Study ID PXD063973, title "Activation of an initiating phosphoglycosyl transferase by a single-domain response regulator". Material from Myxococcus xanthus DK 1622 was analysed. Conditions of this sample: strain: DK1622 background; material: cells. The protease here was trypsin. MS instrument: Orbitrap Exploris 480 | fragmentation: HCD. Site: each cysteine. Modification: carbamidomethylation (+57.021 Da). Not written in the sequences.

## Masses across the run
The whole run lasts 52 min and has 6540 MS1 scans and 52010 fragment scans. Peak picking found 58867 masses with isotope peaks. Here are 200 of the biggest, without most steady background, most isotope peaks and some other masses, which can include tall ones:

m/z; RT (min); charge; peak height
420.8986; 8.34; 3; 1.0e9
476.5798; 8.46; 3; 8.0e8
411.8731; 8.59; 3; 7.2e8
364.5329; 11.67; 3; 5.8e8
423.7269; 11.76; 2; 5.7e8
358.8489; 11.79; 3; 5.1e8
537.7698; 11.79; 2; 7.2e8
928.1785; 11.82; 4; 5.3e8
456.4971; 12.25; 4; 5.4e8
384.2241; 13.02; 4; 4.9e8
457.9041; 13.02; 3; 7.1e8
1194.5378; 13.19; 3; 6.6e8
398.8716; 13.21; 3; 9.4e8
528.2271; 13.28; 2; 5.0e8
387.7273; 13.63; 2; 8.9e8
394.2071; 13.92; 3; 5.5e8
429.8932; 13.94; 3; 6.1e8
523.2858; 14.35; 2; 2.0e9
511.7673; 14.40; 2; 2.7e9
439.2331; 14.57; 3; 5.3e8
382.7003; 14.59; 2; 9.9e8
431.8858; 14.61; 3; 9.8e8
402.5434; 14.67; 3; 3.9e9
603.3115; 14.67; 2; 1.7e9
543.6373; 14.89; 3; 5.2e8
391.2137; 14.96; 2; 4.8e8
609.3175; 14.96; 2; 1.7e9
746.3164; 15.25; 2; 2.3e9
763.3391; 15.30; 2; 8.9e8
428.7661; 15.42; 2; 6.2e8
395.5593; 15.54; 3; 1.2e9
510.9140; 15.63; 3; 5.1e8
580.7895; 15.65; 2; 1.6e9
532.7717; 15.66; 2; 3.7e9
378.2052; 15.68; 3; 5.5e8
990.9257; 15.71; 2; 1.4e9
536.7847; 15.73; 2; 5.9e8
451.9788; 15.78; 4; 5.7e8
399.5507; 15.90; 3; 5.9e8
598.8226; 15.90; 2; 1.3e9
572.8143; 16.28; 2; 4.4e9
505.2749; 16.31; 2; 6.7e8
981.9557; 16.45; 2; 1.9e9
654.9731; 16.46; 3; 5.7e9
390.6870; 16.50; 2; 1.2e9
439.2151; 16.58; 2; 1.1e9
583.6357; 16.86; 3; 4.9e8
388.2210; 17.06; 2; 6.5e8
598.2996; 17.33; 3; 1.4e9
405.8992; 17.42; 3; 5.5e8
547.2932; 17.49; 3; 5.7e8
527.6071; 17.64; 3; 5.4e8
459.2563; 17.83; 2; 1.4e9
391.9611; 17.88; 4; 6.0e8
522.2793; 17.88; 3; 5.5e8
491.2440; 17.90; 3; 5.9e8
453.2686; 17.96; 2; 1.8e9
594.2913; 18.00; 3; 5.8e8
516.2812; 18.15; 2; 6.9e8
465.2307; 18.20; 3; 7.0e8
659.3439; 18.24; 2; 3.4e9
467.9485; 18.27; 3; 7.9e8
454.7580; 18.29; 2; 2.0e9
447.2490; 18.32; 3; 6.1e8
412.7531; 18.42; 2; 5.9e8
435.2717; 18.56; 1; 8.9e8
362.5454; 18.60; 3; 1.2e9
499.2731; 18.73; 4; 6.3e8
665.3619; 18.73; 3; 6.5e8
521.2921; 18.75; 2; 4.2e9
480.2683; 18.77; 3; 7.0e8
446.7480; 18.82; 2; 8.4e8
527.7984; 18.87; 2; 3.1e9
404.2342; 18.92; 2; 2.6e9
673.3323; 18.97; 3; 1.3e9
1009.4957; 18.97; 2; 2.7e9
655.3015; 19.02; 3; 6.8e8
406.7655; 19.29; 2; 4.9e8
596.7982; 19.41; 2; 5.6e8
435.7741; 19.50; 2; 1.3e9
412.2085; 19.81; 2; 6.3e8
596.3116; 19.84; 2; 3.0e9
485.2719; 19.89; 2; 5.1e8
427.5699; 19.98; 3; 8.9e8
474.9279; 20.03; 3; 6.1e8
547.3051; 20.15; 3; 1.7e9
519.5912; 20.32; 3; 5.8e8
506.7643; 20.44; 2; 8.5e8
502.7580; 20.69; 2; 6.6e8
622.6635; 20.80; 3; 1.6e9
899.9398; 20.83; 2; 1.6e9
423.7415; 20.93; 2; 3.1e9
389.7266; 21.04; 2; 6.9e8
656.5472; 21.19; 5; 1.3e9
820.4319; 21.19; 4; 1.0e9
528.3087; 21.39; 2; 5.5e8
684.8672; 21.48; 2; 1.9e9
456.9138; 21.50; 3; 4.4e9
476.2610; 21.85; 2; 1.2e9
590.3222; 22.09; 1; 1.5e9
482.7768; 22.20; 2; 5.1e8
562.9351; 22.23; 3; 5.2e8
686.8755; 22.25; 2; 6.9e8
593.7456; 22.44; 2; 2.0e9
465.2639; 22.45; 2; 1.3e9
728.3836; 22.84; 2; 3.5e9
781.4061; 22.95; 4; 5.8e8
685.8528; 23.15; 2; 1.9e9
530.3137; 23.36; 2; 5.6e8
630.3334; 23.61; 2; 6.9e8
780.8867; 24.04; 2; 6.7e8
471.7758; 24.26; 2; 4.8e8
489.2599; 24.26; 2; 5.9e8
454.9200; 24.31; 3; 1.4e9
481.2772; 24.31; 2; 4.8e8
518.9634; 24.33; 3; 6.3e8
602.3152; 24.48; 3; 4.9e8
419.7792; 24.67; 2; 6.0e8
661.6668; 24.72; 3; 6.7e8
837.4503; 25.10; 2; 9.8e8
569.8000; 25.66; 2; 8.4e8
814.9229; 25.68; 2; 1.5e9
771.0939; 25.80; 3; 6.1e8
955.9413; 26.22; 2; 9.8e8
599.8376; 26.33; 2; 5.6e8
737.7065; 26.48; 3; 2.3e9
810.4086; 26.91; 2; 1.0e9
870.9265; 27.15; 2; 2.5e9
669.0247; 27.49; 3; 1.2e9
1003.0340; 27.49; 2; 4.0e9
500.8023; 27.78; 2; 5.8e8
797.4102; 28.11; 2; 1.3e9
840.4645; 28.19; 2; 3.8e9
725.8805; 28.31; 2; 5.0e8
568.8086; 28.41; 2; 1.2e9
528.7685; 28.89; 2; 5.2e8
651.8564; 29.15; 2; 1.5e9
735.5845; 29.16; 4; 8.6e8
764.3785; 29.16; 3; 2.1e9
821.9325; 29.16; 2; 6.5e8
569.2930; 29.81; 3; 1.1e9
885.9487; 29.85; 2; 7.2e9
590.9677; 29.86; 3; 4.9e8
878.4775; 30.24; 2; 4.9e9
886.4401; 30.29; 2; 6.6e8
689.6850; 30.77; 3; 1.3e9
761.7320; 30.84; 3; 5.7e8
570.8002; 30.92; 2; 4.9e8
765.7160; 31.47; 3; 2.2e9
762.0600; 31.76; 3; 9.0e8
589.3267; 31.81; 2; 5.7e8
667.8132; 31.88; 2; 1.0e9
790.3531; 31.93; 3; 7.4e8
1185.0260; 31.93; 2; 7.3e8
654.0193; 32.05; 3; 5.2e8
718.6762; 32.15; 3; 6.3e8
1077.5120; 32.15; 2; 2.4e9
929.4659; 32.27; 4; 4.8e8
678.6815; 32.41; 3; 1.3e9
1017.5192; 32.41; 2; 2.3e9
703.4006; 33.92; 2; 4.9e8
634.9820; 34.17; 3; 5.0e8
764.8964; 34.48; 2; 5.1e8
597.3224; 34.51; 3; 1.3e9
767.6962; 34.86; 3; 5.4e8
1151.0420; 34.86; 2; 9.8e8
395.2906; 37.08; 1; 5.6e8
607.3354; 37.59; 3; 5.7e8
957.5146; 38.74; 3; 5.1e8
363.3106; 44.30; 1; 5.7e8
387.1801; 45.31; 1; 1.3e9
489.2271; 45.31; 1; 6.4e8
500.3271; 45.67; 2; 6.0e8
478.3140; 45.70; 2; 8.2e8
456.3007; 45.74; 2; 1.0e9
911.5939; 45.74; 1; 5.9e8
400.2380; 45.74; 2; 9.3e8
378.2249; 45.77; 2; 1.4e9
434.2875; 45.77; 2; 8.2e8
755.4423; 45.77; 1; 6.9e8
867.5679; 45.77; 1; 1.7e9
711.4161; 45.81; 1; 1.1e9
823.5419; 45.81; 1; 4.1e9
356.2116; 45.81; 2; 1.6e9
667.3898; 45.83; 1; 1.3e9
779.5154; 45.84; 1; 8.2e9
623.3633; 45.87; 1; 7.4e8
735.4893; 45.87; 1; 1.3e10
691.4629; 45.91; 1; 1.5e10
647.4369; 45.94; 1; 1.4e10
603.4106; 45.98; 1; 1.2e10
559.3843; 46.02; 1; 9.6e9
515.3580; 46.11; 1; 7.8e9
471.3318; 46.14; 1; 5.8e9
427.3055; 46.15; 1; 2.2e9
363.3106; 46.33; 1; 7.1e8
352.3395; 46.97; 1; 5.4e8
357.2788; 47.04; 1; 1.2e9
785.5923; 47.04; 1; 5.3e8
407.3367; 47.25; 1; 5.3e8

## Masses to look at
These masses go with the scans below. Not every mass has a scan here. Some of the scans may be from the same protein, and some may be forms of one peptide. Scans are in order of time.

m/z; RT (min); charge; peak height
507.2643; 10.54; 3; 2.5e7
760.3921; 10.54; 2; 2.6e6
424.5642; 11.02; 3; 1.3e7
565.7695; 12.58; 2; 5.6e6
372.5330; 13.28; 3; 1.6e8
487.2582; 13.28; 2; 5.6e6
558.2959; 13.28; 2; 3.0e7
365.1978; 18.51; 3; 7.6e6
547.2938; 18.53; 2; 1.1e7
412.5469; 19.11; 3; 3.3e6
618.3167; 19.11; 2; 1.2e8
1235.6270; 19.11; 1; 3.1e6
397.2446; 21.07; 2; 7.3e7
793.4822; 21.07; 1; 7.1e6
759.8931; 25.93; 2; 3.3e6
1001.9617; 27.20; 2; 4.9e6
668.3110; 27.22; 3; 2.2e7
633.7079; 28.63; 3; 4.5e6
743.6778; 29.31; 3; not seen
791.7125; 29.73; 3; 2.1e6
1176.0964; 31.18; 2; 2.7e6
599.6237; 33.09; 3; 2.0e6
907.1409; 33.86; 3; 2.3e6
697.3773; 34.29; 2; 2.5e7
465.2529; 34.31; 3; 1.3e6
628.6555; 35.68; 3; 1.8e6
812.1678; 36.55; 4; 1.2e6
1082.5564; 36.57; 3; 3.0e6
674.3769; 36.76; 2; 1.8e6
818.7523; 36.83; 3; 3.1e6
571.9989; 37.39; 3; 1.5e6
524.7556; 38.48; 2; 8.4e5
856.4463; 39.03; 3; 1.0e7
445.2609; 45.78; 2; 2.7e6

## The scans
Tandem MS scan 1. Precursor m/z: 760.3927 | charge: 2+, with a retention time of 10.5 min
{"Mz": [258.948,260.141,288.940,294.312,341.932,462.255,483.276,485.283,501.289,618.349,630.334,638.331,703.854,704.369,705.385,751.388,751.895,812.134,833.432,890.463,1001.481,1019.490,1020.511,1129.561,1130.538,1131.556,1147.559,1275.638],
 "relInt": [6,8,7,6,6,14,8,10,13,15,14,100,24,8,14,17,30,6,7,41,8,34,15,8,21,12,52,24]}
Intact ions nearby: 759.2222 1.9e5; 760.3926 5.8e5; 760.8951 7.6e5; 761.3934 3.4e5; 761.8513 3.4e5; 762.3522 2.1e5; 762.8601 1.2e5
Annotated peaks: y4 (462.26), y6 +GV (618.35), y7 +S (705.39), y8 +Q (833.43), y9 +G (890.46), y10 +E (1019.49), y11 +Q (1147.56), y12 +K (1275.64), y12++ (638.33), y13++ +M (703.85), b4 (501.29), b5 +E (630.33), y10-H2O (1001.48), y11-H2O (1129.56), y11-NH3 (1130.54), b4-H2O (483.28), precursor-H2O++ (751.39), precursor-H2O++ isotope (751.90)
Top hit: LMKQEGQSGVSEVK - 99%

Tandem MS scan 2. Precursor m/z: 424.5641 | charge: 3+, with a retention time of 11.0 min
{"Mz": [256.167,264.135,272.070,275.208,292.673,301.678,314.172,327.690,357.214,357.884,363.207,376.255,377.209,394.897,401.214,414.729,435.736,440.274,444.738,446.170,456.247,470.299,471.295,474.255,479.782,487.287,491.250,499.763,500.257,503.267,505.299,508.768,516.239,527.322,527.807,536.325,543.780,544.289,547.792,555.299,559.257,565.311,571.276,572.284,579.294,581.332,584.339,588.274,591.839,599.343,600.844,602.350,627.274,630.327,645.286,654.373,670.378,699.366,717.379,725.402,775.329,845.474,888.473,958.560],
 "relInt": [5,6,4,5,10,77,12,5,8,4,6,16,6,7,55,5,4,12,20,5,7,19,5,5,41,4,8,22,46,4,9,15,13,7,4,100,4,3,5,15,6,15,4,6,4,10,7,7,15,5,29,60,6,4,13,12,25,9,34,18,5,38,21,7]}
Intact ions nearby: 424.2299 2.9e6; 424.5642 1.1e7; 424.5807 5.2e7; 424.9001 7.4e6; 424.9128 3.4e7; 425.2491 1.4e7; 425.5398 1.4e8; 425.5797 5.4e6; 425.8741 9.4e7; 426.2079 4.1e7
Annotated peaks: y3 +HKR (440.27), y4 +D (555.30), y5 +V (654.37), y5++ (327.69), y6 +A (725.40), y6++ (363.21), y7 +Y (888.47), y7++ (444.74), y8++ +Q (508.77), y9++ +I (565.31), y9+++ (377.21), b3 +AAI (256.17), y7-H2O++ (435.74), y8-H2O++ (499.76), y8-NH3++ (500.26)
Top hit: AAIQYAVDHKR - 90%
Likely interfering peptide: AELLKDPETKK (3+), giving y2 (275.21), b3 (314.17), y3 (376.26), y4 (505.30), y5 (602.35), b6 (670.38), y6 (717.38), y7 (845.47), y8 (958.56)

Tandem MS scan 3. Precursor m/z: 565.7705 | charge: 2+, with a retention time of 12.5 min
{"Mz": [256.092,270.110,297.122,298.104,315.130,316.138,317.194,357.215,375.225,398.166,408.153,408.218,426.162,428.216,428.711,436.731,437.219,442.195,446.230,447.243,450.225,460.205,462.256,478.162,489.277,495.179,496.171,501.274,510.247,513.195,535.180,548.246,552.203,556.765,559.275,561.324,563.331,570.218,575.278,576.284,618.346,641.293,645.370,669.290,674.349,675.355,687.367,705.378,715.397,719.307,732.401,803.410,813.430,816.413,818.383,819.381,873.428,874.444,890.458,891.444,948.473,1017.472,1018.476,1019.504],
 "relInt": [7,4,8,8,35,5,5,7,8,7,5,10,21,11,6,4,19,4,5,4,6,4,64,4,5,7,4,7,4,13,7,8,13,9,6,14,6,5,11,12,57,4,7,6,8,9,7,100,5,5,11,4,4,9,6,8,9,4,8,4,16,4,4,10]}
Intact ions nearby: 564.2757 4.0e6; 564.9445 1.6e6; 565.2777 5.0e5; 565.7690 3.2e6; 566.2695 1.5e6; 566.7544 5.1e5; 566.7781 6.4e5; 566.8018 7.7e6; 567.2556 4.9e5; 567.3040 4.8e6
Relative to scan 1, this peptide measures about 389.24 Da lighter. The peaks in common include scan 1's y4, y6, y7, y9 and y10.
Annotated peaks: y3 +EVK (375.23), y4 +S (462.26), y5 +V (561.32), y6 +G (618.35), y7 +S (705.38), y9 +GQ (890.46), y10 +E (1019.50), b3 +(-17.03)-QEG (298.10), b4 +Q (426.16), b5 +S (513.20), b6 +G (570.22), b7 +V (669.29), y3-H2O (357.22), y7-H2O (687.37), y8-NH3 (816.41), y8-H2O++ (408.22), y9-NH3 (873.43), y9-H2O++ (436.73), y9-NH3++ (437.22), b4-H2O (408.15), b5-H2O (495.18), b5-NH3 (496.17), b6-H2O (552.20), a3 (270.11), a4 (398.17), a7 (641.29), precursor-H2O++ (556.77), internal EGQ-H2O (297.12), internal EGQ (315.13)
Top hit: (-17.03)-QEGQSGVSEVK - 99%
Likely interfering peptide: YGRPGATDAQVEEAAR (3+), giving y3 (317.19), y5 (575.28), y6 (674.35), b8 (818.38), b10 (1017.47)

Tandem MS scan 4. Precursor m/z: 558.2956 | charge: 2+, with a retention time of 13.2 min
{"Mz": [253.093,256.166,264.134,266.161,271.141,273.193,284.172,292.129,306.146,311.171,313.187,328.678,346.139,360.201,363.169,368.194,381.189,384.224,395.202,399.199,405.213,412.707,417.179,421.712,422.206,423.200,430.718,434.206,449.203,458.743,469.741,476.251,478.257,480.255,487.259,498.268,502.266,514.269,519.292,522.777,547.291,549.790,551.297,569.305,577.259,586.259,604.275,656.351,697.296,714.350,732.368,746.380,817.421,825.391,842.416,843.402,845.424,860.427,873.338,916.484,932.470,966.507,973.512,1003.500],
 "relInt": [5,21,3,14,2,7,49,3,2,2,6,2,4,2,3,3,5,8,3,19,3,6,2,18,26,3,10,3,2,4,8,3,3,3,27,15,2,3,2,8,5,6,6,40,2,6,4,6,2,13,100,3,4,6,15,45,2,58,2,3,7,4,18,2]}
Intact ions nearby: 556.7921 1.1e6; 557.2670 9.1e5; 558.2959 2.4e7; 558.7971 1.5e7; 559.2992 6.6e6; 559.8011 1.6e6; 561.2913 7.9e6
Relative to scan 2, this peptide measures about 156.09 Da lighter. Recurring here: that scan's b3. Moved by the same mass: scan 2's y3 to 284.17 (y2 here), y4 to 399.20 (y3 here), y5 to 498.27 (y4 here), y6 to 569.31 (y5 here), y7 to 732.37 (y6 here).
Annotated peaks: y2 +HK (284.17), y3 +D (399.20), y4 +V (498.27), y5 +A (569.31), y6 +Y (732.37), y7 +Q (860.43), y7++ (430.72), y8 +I (973.51), y8++ (487.26), y9++ +A (522.78), b3 +AAI (256.17), b4 +Q (384.22), b5 +Y (547.29), y2-H2O (266.16), y3-H2O (381.19), y4-H2O (480.26), y5-H2O (551.30), y7-H2O (842.42), y7-NH3 (843.40), y7-H2O++ (421.71), y7-NH3++ (422.21), y8-H2O++ (478.26), y9-NH3++ (514.27), a5 (519.29), internal DH (253.09), internal QY-CO (264.13), internal QY (292.13), internal AIQ (313.19), internal QYA (363.17), internal IQY (405.21), internal AVDH (423.20), internal YAVD (449.20), internal AIQY (476.25)
Top hit: AAIQYAVDHK - 99%

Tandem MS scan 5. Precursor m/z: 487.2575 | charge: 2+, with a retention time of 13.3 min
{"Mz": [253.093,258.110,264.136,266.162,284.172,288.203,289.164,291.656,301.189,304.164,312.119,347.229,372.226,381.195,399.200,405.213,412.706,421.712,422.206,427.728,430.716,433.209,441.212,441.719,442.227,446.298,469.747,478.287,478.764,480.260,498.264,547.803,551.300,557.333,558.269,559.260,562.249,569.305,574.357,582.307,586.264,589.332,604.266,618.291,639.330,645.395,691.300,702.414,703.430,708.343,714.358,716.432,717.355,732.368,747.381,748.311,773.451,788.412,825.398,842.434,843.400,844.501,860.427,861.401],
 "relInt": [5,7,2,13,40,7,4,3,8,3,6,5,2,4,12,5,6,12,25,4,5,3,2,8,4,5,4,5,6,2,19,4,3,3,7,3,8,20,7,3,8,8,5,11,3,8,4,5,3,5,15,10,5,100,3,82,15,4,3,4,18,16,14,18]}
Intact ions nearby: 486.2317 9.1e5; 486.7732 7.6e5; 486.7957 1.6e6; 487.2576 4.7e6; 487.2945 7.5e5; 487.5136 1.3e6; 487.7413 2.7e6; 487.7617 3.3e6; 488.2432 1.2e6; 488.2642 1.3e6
Compared with scan 4, the neutral mass is about 142.08 Da lighter. The two peak together, so the shorter may have broken off the longer in the ion source. The peaks in common include that scan's y2, y3, y4, y5, y6, y7 and y7++. Moved by the same mass: scan 4's b5 to 405.21 (b3 here).
Annotated peaks: y2 +HK (284.17), y3 +D (399.20), y4 +V (498.26), y5 +A (569.31), y6 +Y (732.37), y7 +Q (860.43), y7++ (430.72), b3 +IQY (405.21), y2-H2O (266.16), y4-H2O (480.26), y6-H2O (714.36), y7-NH3 (843.40), y7-H2O++ (421.71), y7-NH3++ (422.21), internal DH (253.09)
Top hit: IQYAVDHK - 99%

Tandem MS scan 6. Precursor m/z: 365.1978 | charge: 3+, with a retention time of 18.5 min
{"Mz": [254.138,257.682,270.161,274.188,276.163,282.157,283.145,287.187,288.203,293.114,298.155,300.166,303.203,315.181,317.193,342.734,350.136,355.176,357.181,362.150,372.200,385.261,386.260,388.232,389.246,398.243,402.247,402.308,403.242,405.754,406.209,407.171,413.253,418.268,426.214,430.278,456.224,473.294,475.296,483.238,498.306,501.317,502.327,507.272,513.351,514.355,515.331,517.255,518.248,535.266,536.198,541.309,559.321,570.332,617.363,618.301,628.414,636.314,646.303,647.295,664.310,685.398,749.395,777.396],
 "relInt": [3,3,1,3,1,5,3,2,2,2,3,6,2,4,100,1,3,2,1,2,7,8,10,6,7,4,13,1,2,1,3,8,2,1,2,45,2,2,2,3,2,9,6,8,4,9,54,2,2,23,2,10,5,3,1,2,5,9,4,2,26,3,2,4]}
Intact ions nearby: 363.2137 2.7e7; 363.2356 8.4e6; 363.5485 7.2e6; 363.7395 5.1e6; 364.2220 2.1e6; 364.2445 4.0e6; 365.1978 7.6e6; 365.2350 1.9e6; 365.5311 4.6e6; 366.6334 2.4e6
Annotated peaks: y3 +AAR (317.19), y4 +L (430.28), y5 +E (559.32), b2 +KW (315.18), b3 +G (372.20), b4 +Y (535.27), b5 +E (664.31), b6 +L (777.40), y3-NH3 (300.17), y4-NH3 (413.25), y5-H2O (541.31), b2-NH3 (298.16), b3-NH3 (355.18), b4-H2O (517.26), b5-H2O (646.30), a2 (287.19), a4 (507.27), a5 (636.31), a6 (749.40), internal YE (293.11), internal GYE (350.14), internal WGY (407.17)
Top hit: KWGYELAAR - 99%

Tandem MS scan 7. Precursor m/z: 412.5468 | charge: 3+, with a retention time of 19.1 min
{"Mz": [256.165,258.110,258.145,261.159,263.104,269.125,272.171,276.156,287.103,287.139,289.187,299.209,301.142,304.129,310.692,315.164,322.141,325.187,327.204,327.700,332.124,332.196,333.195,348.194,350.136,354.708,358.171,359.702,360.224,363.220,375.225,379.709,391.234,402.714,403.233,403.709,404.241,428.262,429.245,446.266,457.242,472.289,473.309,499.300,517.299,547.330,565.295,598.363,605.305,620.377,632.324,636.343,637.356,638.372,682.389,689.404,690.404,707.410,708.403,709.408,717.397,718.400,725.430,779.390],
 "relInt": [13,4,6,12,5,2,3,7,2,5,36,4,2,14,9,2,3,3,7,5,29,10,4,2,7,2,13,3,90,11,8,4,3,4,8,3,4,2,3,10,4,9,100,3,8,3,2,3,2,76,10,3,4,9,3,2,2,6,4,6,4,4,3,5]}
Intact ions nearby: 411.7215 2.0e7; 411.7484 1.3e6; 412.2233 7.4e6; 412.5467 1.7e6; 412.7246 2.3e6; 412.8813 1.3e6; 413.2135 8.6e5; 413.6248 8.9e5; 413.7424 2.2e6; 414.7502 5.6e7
Annotated peaks: y2 +EK (276.16), y3 +V (375.23), y4 +A (446.27), y5 +A (517.30), y6 +D (632.32), y7 +F (779.39), b3 +ASQ (287.14), b4 +A (358.17), b5 +V (457.24), y2-H2O (258.15), b3-H2O (269.13), a5 (429.25)
Top hit: ASQAVFDAAVEK - 90%
Likely interfering peptide: DSFLAAAK (2+), giving y3 (289.19), b3 (350.14), y4 (360.22), y5 (473.31), y6 (620.38), y7 (707.41)

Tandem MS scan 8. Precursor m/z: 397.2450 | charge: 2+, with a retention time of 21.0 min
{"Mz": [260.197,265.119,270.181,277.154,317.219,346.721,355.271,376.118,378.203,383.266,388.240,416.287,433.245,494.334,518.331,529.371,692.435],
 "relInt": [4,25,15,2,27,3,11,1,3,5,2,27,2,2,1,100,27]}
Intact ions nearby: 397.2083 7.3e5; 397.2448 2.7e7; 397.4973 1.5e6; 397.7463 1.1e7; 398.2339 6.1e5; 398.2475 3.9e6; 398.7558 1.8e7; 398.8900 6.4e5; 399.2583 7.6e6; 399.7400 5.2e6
Annotated peaks: y2 +IK (260.20), y3 +G (317.22), y4 +V (416.29), y5 +L (529.37), y6 +Y (692.44), y6++ (346.72), b2 +TY (265.12), b3 +L (378.20), precursor-H2O++ (388.24), internal LVG (270.18), internal YL (277.15), internal LVGI (383.27), internal YLVG (433.25)
Top hit: TYLVGIK - 99%

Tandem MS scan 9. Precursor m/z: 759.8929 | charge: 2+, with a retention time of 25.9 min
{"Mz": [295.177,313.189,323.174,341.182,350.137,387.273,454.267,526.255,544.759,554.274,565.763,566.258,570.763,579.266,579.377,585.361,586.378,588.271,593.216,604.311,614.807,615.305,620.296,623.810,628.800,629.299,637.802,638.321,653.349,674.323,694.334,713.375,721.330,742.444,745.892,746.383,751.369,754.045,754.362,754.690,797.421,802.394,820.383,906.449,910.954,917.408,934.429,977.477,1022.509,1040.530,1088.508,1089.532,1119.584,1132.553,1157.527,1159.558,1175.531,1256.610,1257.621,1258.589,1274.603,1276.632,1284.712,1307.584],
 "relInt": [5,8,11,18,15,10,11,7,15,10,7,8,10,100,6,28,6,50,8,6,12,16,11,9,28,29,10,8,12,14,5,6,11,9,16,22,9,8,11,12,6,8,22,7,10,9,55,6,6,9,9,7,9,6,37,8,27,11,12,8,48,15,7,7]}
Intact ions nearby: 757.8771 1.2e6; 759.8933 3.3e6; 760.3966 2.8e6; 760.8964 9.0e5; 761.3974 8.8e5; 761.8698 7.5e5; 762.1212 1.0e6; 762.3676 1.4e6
Annotated peaks: y6 (585.36), b3 +YAD (350.14), b5 +QD (593.22), b7 +KV (820.38), b8 +N (934.43), b10 +PG (1088.51), b10++ (544.76), b11 +S (1175.53), b11++ (588.27), b12 +V (1274.60), b12++ (637.80), b13++ +I (694.33), b8-NH3 (917.41), b11-H2O (1157.53), b11-H2O++ (579.27), b12-H2O (1256.61), b12-H2O++ (628.80), b12-NH3++ (629.30), precursor-NH3++ (751.37), internal PGSV (341.18), internal PGSVI (454.27), b12-H2O isotope (1257.62)
Top hit: YADQDKVNPGSVIL - 99%

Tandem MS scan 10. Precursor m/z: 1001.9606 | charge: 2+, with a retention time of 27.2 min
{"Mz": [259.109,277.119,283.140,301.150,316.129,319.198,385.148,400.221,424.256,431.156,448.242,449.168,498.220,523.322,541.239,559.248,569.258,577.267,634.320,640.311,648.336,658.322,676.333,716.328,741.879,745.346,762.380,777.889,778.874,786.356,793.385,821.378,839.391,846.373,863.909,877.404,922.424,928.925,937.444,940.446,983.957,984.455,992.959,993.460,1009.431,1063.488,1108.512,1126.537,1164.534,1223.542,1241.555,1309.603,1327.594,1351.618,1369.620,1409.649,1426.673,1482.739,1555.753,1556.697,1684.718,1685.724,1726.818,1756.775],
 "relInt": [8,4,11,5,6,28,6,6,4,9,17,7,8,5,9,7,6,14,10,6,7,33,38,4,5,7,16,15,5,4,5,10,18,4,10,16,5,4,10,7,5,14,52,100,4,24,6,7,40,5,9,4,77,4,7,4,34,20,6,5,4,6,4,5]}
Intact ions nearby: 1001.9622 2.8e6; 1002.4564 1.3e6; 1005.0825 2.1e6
Annotated peaks: y3 +ATK (319.20), y4 +E (448.24), y5 +W (634.32), y6 +Q (762.38), y7 +D (877.40), y8 +W (1063.49), y9 +T (1164.53), y10 +Y (1327.59), y11 +V (1426.67), y12++ +K (777.89), y14 +GD (1726.82), y14++ (863.91), y15++ +F (937.44), b2 +EF (277.12), b4 +GD (449.17), b5 +K (577.27), b6 +V (676.33), b7 +Y (839.39), b8 +T (940.45), b9 +W (1126.54), b10 +D (1241.56), b11 +Q (1369.62), b13 +WE (1684.72), b15++ +AT (928.93), y6-NH3 (745.35), y10-H2O (1309.60), y11-NH3 (1409.65), b2-H2O (259.11), b3-H2O (316.13), b4-H2O (431.16), b5-H2O (559.25), b6-H2O (658.32), b7-H2O (821.38), b8-H2O (922.42), b9-H2O (1108.51), b10-H2O (1223.54), b11-H2O (1351.62), a6 (648.34), precursor-H2O++ (992.96), precursor-NH3++ (993.46), internal GDK (301.15), internal GDKV (400.22), b13 isotope (1685.72)
Top hit: EFGDKVYTWDQWEATK - 99%

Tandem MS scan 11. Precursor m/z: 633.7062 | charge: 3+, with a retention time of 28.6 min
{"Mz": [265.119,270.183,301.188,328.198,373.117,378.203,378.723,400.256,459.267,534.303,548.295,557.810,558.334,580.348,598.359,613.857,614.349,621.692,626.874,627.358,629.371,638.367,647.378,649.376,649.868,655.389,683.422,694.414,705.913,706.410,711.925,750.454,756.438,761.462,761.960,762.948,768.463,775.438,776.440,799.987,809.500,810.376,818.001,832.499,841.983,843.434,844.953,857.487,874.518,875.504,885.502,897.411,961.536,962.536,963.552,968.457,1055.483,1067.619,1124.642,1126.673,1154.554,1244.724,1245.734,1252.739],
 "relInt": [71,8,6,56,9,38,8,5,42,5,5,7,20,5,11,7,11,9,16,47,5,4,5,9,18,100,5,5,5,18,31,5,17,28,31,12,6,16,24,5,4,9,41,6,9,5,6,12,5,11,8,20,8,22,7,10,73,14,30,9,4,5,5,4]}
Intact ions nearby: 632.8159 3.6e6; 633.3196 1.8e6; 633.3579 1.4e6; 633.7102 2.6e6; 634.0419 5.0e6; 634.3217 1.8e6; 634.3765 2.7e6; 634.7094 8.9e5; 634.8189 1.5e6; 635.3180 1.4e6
Annotated peaks: y5 (459.27), y6 +V (558.33), y7 +P (655.39), y7++ (328.20), y8 +T (756.44), y8++ (378.72), y9 +T (857.49), y11 +PL (1067.62), y12 +G (1124.64), y13 +K (1252.74), y13++ (626.87), y14++ +I (683.42), y15++ +G (711.93), y16++ +V (761.46), y17++ +L (818.00), b2 +TY (265.12), b3 +L (378.20), b6 +VGI (647.38), b8 +KG (832.50), b12 (1244.72), y7-NH3 (638.37), b6-H2O (629.37), b12-H2O++ (613.86), b12-NH3++ (614.35), internal LVG (270.18), y16++ isotope (761.96), b12 isotope (1245.73)
Top hit: TYLVGIKGPLTTPVGGGIR - 99%
Likely interfering peptide: DGMSVFVEVGPK (2+), giving y3 (301.19), y4 (400.26), y7 (775.44), y9 (961.54)

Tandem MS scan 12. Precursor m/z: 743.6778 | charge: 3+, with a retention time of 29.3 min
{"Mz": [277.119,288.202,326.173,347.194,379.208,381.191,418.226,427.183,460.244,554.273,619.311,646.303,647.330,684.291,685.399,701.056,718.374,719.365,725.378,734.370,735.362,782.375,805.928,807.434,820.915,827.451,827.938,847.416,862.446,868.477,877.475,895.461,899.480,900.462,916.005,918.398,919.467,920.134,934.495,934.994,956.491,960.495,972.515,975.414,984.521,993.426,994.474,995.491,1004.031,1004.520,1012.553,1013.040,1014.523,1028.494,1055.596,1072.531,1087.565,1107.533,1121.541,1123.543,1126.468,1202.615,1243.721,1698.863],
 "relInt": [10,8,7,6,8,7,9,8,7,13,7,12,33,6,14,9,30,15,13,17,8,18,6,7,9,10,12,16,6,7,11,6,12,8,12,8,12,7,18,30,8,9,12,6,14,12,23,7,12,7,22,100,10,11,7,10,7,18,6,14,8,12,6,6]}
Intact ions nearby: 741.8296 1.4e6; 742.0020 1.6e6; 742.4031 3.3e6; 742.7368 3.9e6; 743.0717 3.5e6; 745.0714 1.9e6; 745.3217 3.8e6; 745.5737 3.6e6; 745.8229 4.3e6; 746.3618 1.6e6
Annotated peaks: y3 +AEK (347.19), y4 +A (418.23), y7 +GTA (647.33), y8 +A (718.37), y9 +E (847.42), y10 +F (994.47), y11 +E (1123.54), y16++ (820.92), b9 (993.43), b6-H2O (684.29), b8-H2O (918.40), b9-H2O (975.41)
Top hit: ENTEDIYAGIEFEAGTAAAEK - 90%

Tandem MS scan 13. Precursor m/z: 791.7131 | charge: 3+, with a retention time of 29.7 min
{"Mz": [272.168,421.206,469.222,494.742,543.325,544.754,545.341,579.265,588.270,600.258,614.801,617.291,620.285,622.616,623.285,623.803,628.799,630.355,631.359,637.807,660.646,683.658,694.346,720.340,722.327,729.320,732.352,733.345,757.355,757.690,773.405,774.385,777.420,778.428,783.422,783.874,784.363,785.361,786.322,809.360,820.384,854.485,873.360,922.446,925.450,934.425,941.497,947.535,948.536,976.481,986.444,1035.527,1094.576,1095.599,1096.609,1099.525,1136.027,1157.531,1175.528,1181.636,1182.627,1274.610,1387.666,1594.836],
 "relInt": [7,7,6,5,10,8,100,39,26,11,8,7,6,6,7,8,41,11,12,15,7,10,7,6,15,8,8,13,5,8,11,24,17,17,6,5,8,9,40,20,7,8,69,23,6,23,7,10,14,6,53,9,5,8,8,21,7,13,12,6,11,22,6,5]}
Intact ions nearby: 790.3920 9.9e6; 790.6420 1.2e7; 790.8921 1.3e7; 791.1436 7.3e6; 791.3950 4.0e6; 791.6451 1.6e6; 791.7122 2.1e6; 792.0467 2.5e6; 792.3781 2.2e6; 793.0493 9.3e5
Relative to scan 9, this peptide measures about 854.35 Da heavier. The peaks in common include that scan's b7, b8, b10++, b11, b11++, b12, b12++ and b13++.
Annotated peaks: y3 +M(+15.99)FR (469.22), y4 +M (600.26), y6 +GE (786.32), y7 +S (873.36), y8 +L (986.44), y9 +I (1099.53), b7 (820.38), b8 +N (934.43), b10++ +PG (544.75), b11 +S (1175.53), b11++ (588.27), b12 +V (1274.61), b12++ (637.81), b13++ +I (694.35), y6-CH4SO (722.33), y7-CH4SO (809.36), y8-CH4SO (922.45), y9-CH4SO (1035.53), b11-H2O (1157.53), b11-H2O++ (579.27), b12-H2O++ (628.80)
Top hit: YADQDKVNPGSVILSGEMM(+15.99)FR - 90%; else YADQDKVNPGSVILSGEM(+15.99)MFR - 10%
Likely interfering peptide: HVTGEAHPPDYPHQPSNISFGIFSPLTGR (4+), giving y5 (543.33), y6 (630.36), y7 (777.42), y9 (947.54), y11 (1181.64)

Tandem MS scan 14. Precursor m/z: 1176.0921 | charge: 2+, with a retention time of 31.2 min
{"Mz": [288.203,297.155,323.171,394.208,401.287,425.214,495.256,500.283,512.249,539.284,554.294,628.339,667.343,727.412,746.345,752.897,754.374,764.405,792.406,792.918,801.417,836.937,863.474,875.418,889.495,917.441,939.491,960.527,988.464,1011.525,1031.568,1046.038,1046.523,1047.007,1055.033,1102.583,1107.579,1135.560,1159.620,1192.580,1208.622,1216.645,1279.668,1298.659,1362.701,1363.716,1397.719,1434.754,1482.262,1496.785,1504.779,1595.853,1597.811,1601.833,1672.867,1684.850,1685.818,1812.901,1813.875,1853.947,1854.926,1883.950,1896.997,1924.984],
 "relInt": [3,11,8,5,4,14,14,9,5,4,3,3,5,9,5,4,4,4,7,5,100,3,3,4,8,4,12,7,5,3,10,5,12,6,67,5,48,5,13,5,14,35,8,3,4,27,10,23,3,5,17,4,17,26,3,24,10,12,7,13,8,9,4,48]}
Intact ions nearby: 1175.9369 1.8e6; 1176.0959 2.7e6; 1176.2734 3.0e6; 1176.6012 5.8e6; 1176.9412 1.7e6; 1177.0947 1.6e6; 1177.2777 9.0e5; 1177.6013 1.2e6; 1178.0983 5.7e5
Annotated peaks: nothing assigned
Top hit: no reliable match
Seems to contain ions of: AGLSSFGIGGTNVHVVVEEAPPQATPAPDVQPLDR (3+), giving y4 (500.28), y5 (628.34), y6 (727.41), y8 (939.49), y10 (1107.58), y11 (1208.62), y12 (1279.67), b15 (1397.72), b16 (1496.79), y14 (1504.78), b17 (1595.85), y15 (1601.83), y16 (1672.87), b19 (1853.95), b20 (1924.98)

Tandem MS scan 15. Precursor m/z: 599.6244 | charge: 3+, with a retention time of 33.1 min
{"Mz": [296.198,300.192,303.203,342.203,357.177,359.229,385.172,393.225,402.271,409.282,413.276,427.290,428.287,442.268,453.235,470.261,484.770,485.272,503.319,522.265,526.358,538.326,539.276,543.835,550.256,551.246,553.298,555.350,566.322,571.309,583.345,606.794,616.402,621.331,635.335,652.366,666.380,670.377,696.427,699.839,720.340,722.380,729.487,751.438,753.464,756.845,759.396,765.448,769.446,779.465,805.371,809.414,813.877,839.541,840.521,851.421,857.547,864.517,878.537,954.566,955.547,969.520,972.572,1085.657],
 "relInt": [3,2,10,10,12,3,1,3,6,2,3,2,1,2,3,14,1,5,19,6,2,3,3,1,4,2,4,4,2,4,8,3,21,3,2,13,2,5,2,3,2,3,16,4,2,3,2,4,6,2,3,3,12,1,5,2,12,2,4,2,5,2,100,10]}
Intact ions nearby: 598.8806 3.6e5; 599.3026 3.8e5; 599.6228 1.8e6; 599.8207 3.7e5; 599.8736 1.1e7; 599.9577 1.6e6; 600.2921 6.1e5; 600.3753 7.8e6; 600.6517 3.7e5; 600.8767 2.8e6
Annotated peaks: y3 +AFR (393.23), y4 +E (522.27), y5 +V (621.33), y6 +T (722.38), y7 +E (851.42), y9++ +PE(+21.98) (550.26), y10++ +L (606.79), y11++ +W (699.84), y12++ +N (756.85), y13++ +N (813.88), y13-NH3++ (805.37)
Top hit: AVNNWLPEETVEAFR and a sodium ion in place of a proton (+21.982 Da), position not fixed by the fragments - 40%

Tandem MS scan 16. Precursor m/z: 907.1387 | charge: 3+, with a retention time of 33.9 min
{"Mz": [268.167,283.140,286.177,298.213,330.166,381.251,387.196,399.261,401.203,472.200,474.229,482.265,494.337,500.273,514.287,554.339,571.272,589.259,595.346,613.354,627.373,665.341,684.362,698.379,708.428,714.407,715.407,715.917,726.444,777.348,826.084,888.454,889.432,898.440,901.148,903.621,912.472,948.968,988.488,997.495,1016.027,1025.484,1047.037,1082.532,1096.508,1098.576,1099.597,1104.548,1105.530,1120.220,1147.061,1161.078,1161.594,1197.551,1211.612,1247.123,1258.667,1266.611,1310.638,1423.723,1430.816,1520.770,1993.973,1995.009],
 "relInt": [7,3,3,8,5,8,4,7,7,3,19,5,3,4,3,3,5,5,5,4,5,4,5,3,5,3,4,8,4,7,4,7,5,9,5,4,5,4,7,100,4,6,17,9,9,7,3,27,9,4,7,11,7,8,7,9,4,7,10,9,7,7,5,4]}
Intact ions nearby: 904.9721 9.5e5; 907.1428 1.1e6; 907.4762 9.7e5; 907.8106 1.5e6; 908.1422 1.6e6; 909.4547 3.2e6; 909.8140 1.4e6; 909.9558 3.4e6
Annotated peaks: y3 +PDR (387.20), y4 +S (474.23), y5 +D (589.26), y7++ +LV (401.20), y8 +S (888.45), y9 +H (1025.48), y10 +G (1082.53), y11 +D (1197.55), y12 +L (1310.64), y13 +L (1423.72), y17++ (898.44), y18++ +T (948.97), y19 +P (1993.97), y19++ (997.50), y20++ +V (1047.04), y21++ +D (1104.55), y22++ +L (1161.08), y23++ +T (1211.61), y24++ +A (1247.12), b3 +ILA (298.21), b4 +T (399.26), b6 +LD (627.37), b7 +V (726.44), y17-H2O++ (889.43), y19-H2O++ (988.49), b4-H2O (381.25), b5-H2O (494.34), b7-H2O (708.43), precursor-H2O+++ (901.15), internal LAT-H2O (268.17), internal LAT (286.18), internal TLD (330.17), internal PTSGEV (571.27)
Top hit: ILATLDVPTSGEVLLDGHSLVDSPDR - 99%

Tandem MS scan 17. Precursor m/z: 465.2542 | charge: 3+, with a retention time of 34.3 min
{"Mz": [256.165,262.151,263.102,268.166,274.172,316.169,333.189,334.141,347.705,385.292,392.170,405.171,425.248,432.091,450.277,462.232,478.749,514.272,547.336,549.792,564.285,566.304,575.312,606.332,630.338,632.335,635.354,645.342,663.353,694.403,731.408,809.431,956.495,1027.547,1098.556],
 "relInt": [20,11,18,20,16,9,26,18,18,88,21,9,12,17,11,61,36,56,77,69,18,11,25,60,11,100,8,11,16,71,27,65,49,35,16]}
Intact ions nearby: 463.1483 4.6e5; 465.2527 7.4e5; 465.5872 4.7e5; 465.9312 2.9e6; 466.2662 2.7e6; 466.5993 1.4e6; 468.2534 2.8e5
Annotated peaks: y2 +SR (262.15), y3 +A (333.19), y4 +E (462.23), y5 +L (575.31), y6 +G (632.34), y7 +V (731.41), b5 (564.29), b6 +V (663.35), b6-H2O (645.34), a6 (635.35), internal VVG (256.17), internal PAV (268.17), internal FPA (316.17)
Top hit: FTFPAVVGLEASR - 99%

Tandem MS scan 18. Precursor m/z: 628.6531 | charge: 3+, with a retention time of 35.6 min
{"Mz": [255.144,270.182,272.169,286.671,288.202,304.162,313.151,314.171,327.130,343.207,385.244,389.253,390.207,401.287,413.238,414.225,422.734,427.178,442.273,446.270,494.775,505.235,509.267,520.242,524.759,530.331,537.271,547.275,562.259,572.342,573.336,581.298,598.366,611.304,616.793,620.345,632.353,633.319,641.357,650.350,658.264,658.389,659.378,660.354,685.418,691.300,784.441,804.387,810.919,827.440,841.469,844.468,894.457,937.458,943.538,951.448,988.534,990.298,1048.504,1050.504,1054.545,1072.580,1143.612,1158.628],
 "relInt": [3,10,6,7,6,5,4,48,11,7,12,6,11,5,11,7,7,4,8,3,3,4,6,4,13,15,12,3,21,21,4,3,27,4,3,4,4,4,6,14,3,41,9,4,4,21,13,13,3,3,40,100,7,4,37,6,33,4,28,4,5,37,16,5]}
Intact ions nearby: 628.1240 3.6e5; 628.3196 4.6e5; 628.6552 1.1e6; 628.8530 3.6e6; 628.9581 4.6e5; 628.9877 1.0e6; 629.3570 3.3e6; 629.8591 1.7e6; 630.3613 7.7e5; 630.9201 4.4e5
Annotated peaks: y4 (390.21), y5 +D (505.24), y6 +G (562.26), y7 +E (691.30), y8 +I (804.39), y9 +F (951.45), y10 +P (1048.50), y10++ (524.76), y11++ +I (581.30)
Top hit: SVPDNPIIPFIEGDGTGR - 90%

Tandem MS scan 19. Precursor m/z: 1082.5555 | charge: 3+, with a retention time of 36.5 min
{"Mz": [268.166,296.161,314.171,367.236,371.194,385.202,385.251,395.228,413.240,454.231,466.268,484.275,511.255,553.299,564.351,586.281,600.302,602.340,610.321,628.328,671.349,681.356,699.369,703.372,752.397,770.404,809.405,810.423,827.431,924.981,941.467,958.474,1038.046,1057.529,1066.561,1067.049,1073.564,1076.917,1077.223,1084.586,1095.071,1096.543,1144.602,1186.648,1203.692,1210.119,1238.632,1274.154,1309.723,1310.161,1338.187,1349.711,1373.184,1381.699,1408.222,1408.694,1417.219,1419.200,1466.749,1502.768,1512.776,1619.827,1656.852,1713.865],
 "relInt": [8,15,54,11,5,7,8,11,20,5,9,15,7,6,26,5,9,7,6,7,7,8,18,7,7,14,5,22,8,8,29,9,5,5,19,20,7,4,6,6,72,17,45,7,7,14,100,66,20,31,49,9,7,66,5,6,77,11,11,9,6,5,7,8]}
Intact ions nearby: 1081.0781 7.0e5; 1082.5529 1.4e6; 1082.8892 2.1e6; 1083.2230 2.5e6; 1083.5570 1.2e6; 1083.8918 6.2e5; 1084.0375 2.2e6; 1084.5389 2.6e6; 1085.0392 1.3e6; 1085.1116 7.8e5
Annotated peaks: y4 (564.35), y10 (1203.69), y10++ (602.34), y14 (1619.83), y14++ (810.42), y18++ (1038.05), y19++ +G (1066.56), y20++ +G (1095.07), y21++ +V (1144.60), y22++ +M (1210.12), y23++ +G (1238.63), y24++ +A (1274.15), y26++ +GA (1338.19), y27++ +S (1381.70), y28++ +A (1417.22), y29++ +V (1466.75), b3 +ELA (314.17), b4 +V (413.24), b5 +A (484.28), b7 +SG (628.33), b8 +A (699.37), b9 +A (770.40), b10 +G (827.43), b11 +M (958.47), b12 +V (1057.53), y10-NH3 (1186.65), y27-NH3++ (1373.18), y28-H2O++ (1408.22), y28-NH3++ (1408.69), b3-H2O (296.16), b4-H2O (395.23), b5-H2O (466.27), b6-H2O (553.30), b7-H2O (610.32), b8-H2O (681.36), b9-H2O (752.40), b10-H2O (809.41), b13-H2O (1096.54)
Top hit: ELAVASGAAGMVGGQVLDTAEDRPSALDYLIR - 90%

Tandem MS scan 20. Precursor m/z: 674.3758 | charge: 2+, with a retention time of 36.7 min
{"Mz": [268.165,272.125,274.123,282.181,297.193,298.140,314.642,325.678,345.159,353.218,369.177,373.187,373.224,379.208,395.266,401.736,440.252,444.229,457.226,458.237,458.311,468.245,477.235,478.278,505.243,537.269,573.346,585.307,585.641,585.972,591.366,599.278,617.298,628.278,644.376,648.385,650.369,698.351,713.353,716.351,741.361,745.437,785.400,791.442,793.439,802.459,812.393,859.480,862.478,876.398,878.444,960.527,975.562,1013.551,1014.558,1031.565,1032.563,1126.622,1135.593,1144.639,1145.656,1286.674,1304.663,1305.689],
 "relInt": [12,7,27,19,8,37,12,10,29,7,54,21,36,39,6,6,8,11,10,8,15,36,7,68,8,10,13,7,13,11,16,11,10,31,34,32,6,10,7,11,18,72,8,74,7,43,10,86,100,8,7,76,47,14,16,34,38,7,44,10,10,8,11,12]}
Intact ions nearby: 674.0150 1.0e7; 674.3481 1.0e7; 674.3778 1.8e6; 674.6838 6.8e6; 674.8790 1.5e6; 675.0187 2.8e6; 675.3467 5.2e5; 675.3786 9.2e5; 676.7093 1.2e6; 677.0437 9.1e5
Annotated peaks: y4 (458.31), y6 +AD (644.38), y7 +F (791.44), y8 +A (862.48), y9 +L (975.56), y10 +C (1135.59), b3 +VLC (373.19), internal CLA (345.16)
Top hit: VLCLAFADLVAR - 99%

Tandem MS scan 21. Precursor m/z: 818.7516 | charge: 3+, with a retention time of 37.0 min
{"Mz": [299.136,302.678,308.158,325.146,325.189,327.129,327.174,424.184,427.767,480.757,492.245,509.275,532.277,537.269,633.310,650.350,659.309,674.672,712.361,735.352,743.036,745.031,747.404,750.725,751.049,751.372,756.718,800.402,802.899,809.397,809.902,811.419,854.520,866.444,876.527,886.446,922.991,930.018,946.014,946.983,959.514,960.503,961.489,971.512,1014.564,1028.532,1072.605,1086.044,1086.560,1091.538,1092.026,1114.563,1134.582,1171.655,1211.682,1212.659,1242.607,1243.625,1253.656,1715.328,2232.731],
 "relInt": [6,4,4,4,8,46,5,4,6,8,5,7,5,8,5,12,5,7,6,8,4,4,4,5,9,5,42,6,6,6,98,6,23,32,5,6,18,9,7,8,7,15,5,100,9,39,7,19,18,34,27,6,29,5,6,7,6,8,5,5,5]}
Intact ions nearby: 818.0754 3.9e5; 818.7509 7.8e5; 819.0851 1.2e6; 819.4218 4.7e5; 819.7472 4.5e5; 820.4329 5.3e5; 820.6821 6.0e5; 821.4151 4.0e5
Relative to scan 18, the neutral mass is about 570.30 Da heavier. Shifted by that mass, divided by the ion's charge: that scan's y4 to 960.50 (y8 here), y10++ to 809.90 (y14++ here), y11++ to 866.44 (y15++ here).
Annotated peaks: y8 (960.50), y8++ (480.76), y14++ (809.90), y15++ +I (866.44), y16++ +I (922.99), y17++ +P (971.51), y18++ +N (1028.53), y19++ +D (1086.04), y20++ +P (1134.58), y20+++ (756.72), y7-NH3 (886.45), internal NPI (325.19), internal PDN (327.13), internal PDNP (424.18), internal PDNPI (537.27), internal PDNPII (650.35)
Top hit: SVPDNPIIPFIEGDGTGRDIWR - 90%

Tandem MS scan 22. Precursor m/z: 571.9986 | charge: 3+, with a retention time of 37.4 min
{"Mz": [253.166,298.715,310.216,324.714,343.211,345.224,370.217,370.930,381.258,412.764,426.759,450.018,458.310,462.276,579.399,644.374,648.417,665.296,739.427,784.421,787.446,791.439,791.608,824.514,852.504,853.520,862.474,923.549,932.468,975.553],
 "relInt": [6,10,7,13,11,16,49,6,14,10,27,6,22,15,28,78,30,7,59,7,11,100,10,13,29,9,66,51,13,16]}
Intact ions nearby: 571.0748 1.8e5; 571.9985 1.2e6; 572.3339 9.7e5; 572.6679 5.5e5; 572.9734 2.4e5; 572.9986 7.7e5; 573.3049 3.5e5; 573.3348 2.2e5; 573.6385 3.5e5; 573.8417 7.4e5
Against scan 20, the neutral mass is about 366.24 Da heavier. Recurring here: that scan's y4, y6, y7, y8 and y9. Moved by the same mass: that scan's b3 to 739.43 (b6 here).
Annotated peaks: y3 +VAR (345.22), y4 +L (458.31), y6 +AD (644.37), y7 +F (791.44), y8 +A (862.47), y9 +L (975.55), b5 (579.40), b6 +C (739.43), b6++ (370.22), b7 +L (852.50), b7++ (426.76), b8 +A (923.55), b8++ (462.28), b2-NH3 (253.17), a7 (824.51)
Top hit: LRPVLCLAFADLVAR - 99%

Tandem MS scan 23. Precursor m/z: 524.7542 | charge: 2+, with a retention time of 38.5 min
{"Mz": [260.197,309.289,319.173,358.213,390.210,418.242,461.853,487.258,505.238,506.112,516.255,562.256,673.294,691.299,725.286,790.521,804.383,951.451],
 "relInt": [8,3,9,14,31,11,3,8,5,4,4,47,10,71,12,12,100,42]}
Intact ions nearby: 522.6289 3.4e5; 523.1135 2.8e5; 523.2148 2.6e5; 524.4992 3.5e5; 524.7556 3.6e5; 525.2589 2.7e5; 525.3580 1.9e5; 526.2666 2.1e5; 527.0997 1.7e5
Against scan 18, this peptide measures about 835.44 Da lighter. Recurring here: scan 18's y4, y5, y6, y7, y8 and y9.
Annotated peaks: y4 (390.21), y5 +D (505.24), y6 +G (562.26), y7 +E (691.30), y8 +I (804.38), y9 +F (951.45), b3 +PFI (358.21), b4 +E (487.26), y7-H2O (673.29)
Top hit: PFIEGDGTGR - 99%

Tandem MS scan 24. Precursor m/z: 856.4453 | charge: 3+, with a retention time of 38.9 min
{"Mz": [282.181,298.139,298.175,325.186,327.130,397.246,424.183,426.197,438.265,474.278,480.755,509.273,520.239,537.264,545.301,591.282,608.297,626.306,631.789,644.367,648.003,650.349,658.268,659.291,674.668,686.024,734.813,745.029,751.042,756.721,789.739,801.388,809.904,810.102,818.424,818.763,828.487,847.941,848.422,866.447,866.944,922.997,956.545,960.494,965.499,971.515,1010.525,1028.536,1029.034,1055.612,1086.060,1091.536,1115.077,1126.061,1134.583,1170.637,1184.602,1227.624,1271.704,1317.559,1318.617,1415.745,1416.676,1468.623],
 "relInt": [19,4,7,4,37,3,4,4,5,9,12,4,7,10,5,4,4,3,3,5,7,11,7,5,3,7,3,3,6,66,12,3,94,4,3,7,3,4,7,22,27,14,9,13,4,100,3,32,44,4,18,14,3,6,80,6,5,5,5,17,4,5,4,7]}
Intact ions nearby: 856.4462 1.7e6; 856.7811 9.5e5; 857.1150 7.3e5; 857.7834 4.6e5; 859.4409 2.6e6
Against scan 21, the neutral mass is about 113.08 Da heavier. The peaks in common include scan 21's y14++, y15++, y16++, y17++, y18++, y19++, y20++ and y20+++.
Annotated peaks: y3 +IWR (474.28), y8 (960.49), y8++ (480.76), y14++ (809.90), y15++ +I (866.45), y16++ +I (923.00), y17++ +P (971.52), y18++ +N (1028.54), y19++ +D (1086.06), y20++ +P (1134.58), y20+++ (756.72), y21+++ +V (789.74), y22++ +S (1227.62), b4 (397.25), b6 +DN (626.31), y14-NH3++ (801.39), y20-NH3++ (1126.06), b3-H2O (282.18), b6-H2O (608.30), internal NPI (325.19), internal PDN (327.13), internal PDNP (424.18), internal VPDN (426.20), internal PDNPI (537.26), internal PDNPII (650.35), y15++ isotope (866.94), y18++ isotope (1029.03)
Top hit: LSVPDNPIIPFIEGDGTGRDIWR - 90%

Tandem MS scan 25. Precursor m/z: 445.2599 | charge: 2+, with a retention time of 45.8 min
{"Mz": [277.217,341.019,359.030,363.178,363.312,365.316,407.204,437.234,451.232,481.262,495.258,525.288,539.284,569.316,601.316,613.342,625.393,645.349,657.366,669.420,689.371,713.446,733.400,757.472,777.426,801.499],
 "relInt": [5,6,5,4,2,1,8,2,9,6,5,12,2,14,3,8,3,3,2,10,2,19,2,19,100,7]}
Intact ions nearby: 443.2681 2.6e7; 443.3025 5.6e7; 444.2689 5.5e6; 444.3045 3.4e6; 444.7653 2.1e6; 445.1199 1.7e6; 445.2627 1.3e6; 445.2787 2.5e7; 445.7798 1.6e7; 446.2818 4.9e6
Annotated peaks: nothing assigned
Top hit: no confident match

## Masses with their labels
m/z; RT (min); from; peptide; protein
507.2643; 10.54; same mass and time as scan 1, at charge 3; LMKQEGQSGVSEVK; icd
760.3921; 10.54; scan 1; LMKQEGQSGVSEVK; icd
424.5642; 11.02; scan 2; AAIQYAVDHKR; icd
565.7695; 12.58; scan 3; (-17.03)-QEGQSGVSEVK; icd
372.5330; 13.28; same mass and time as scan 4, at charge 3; AAIQYAVDHK; icd
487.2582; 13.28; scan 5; IQYAVDHK; icd
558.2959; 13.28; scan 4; AAIQYAVDHK; icd
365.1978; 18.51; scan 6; KWGYELAAR; icd
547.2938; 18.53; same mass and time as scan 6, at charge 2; KWGYELAAR; icd
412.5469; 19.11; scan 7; ASQAVFDAAVEK; icd
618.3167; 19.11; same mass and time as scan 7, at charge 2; ASQAVFDAAVEK; icd
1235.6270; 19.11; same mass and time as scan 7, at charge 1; ASQAVFDAAVEK; icd
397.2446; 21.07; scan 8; TYLVGIK; icd
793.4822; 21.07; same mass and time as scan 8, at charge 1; TYLVGIK; icd
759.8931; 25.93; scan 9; YADQDKVNPGSVIL; icd
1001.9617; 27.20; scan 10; EFGDKVYTWDQWEATK; icd
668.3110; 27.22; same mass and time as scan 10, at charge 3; EFGDKVYTWDQWEATK; icd
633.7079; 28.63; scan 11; TYLVGIKGPLTTPVGGGIR; icd
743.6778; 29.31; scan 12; ENTEDIYAGIEFEAGTAAAEK; icd
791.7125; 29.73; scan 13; YADQDKVNPGSVILSGEMM(+15.99)FR (site uncertain); icd
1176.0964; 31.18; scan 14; unassigned; -
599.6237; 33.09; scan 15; AVNNWLPEETVEAFR plus a sodium ion in place of a proton (+21.982 Da), site not determined (only a guess); icd, if the peptide is right
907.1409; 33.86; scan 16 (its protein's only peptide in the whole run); ILATLDVPTSGEVLLDGHSLVDSPDR; ABC transporter, ATP-binding protein (Q1CYC6) (rests on one peptide)
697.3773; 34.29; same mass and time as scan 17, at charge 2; FTFPAVVGLEASR; crtE
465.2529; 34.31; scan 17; FTFPAVVGLEASR; crtE
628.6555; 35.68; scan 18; SVPDNPIIPFIEGDGTGR; icd
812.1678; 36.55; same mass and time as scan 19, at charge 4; ELAVASGAAGMVGGQVLDTAEDRPSALDYLIR; crtE
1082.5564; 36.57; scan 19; ELAVASGAAGMVGGQVLDTAEDRPSALDYLIR; crtE
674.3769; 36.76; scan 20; VLCLAFADLVAR; crtE
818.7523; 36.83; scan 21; SVPDNPIIPFIEGDGTGRDIWR; icd
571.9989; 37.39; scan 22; LRPVLCLAFADLVAR; crtE
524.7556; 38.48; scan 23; PFIEGDGTGR; icd
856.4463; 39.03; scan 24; LSVPDNPIIPFIEGDGTGRDIWR; icd
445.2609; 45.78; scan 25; unassigned; -

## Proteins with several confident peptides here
- Scans 1, 2, 3, 4, 5, 6, 7, 8, 9, 10, 11, 12, 13, 18, 21, 23 and 24: 17 peptides of Isocitrate dehydrogenase [NADP] (icd, Q1D6J3). These scans cover residues 17-51, 88-106, 148-168, 208-218, 239-263, 356-376 and 407-420 of its 432 residues. Scan 15 may belong here too.
- Scans 17, 19, 20 and 22: 4 peptides of Geranylgeranyl diphosphate synthase (crtE, Q1D3G3). These scans cover residues 52-66, 147-178 and 249-261 of its 297 residues.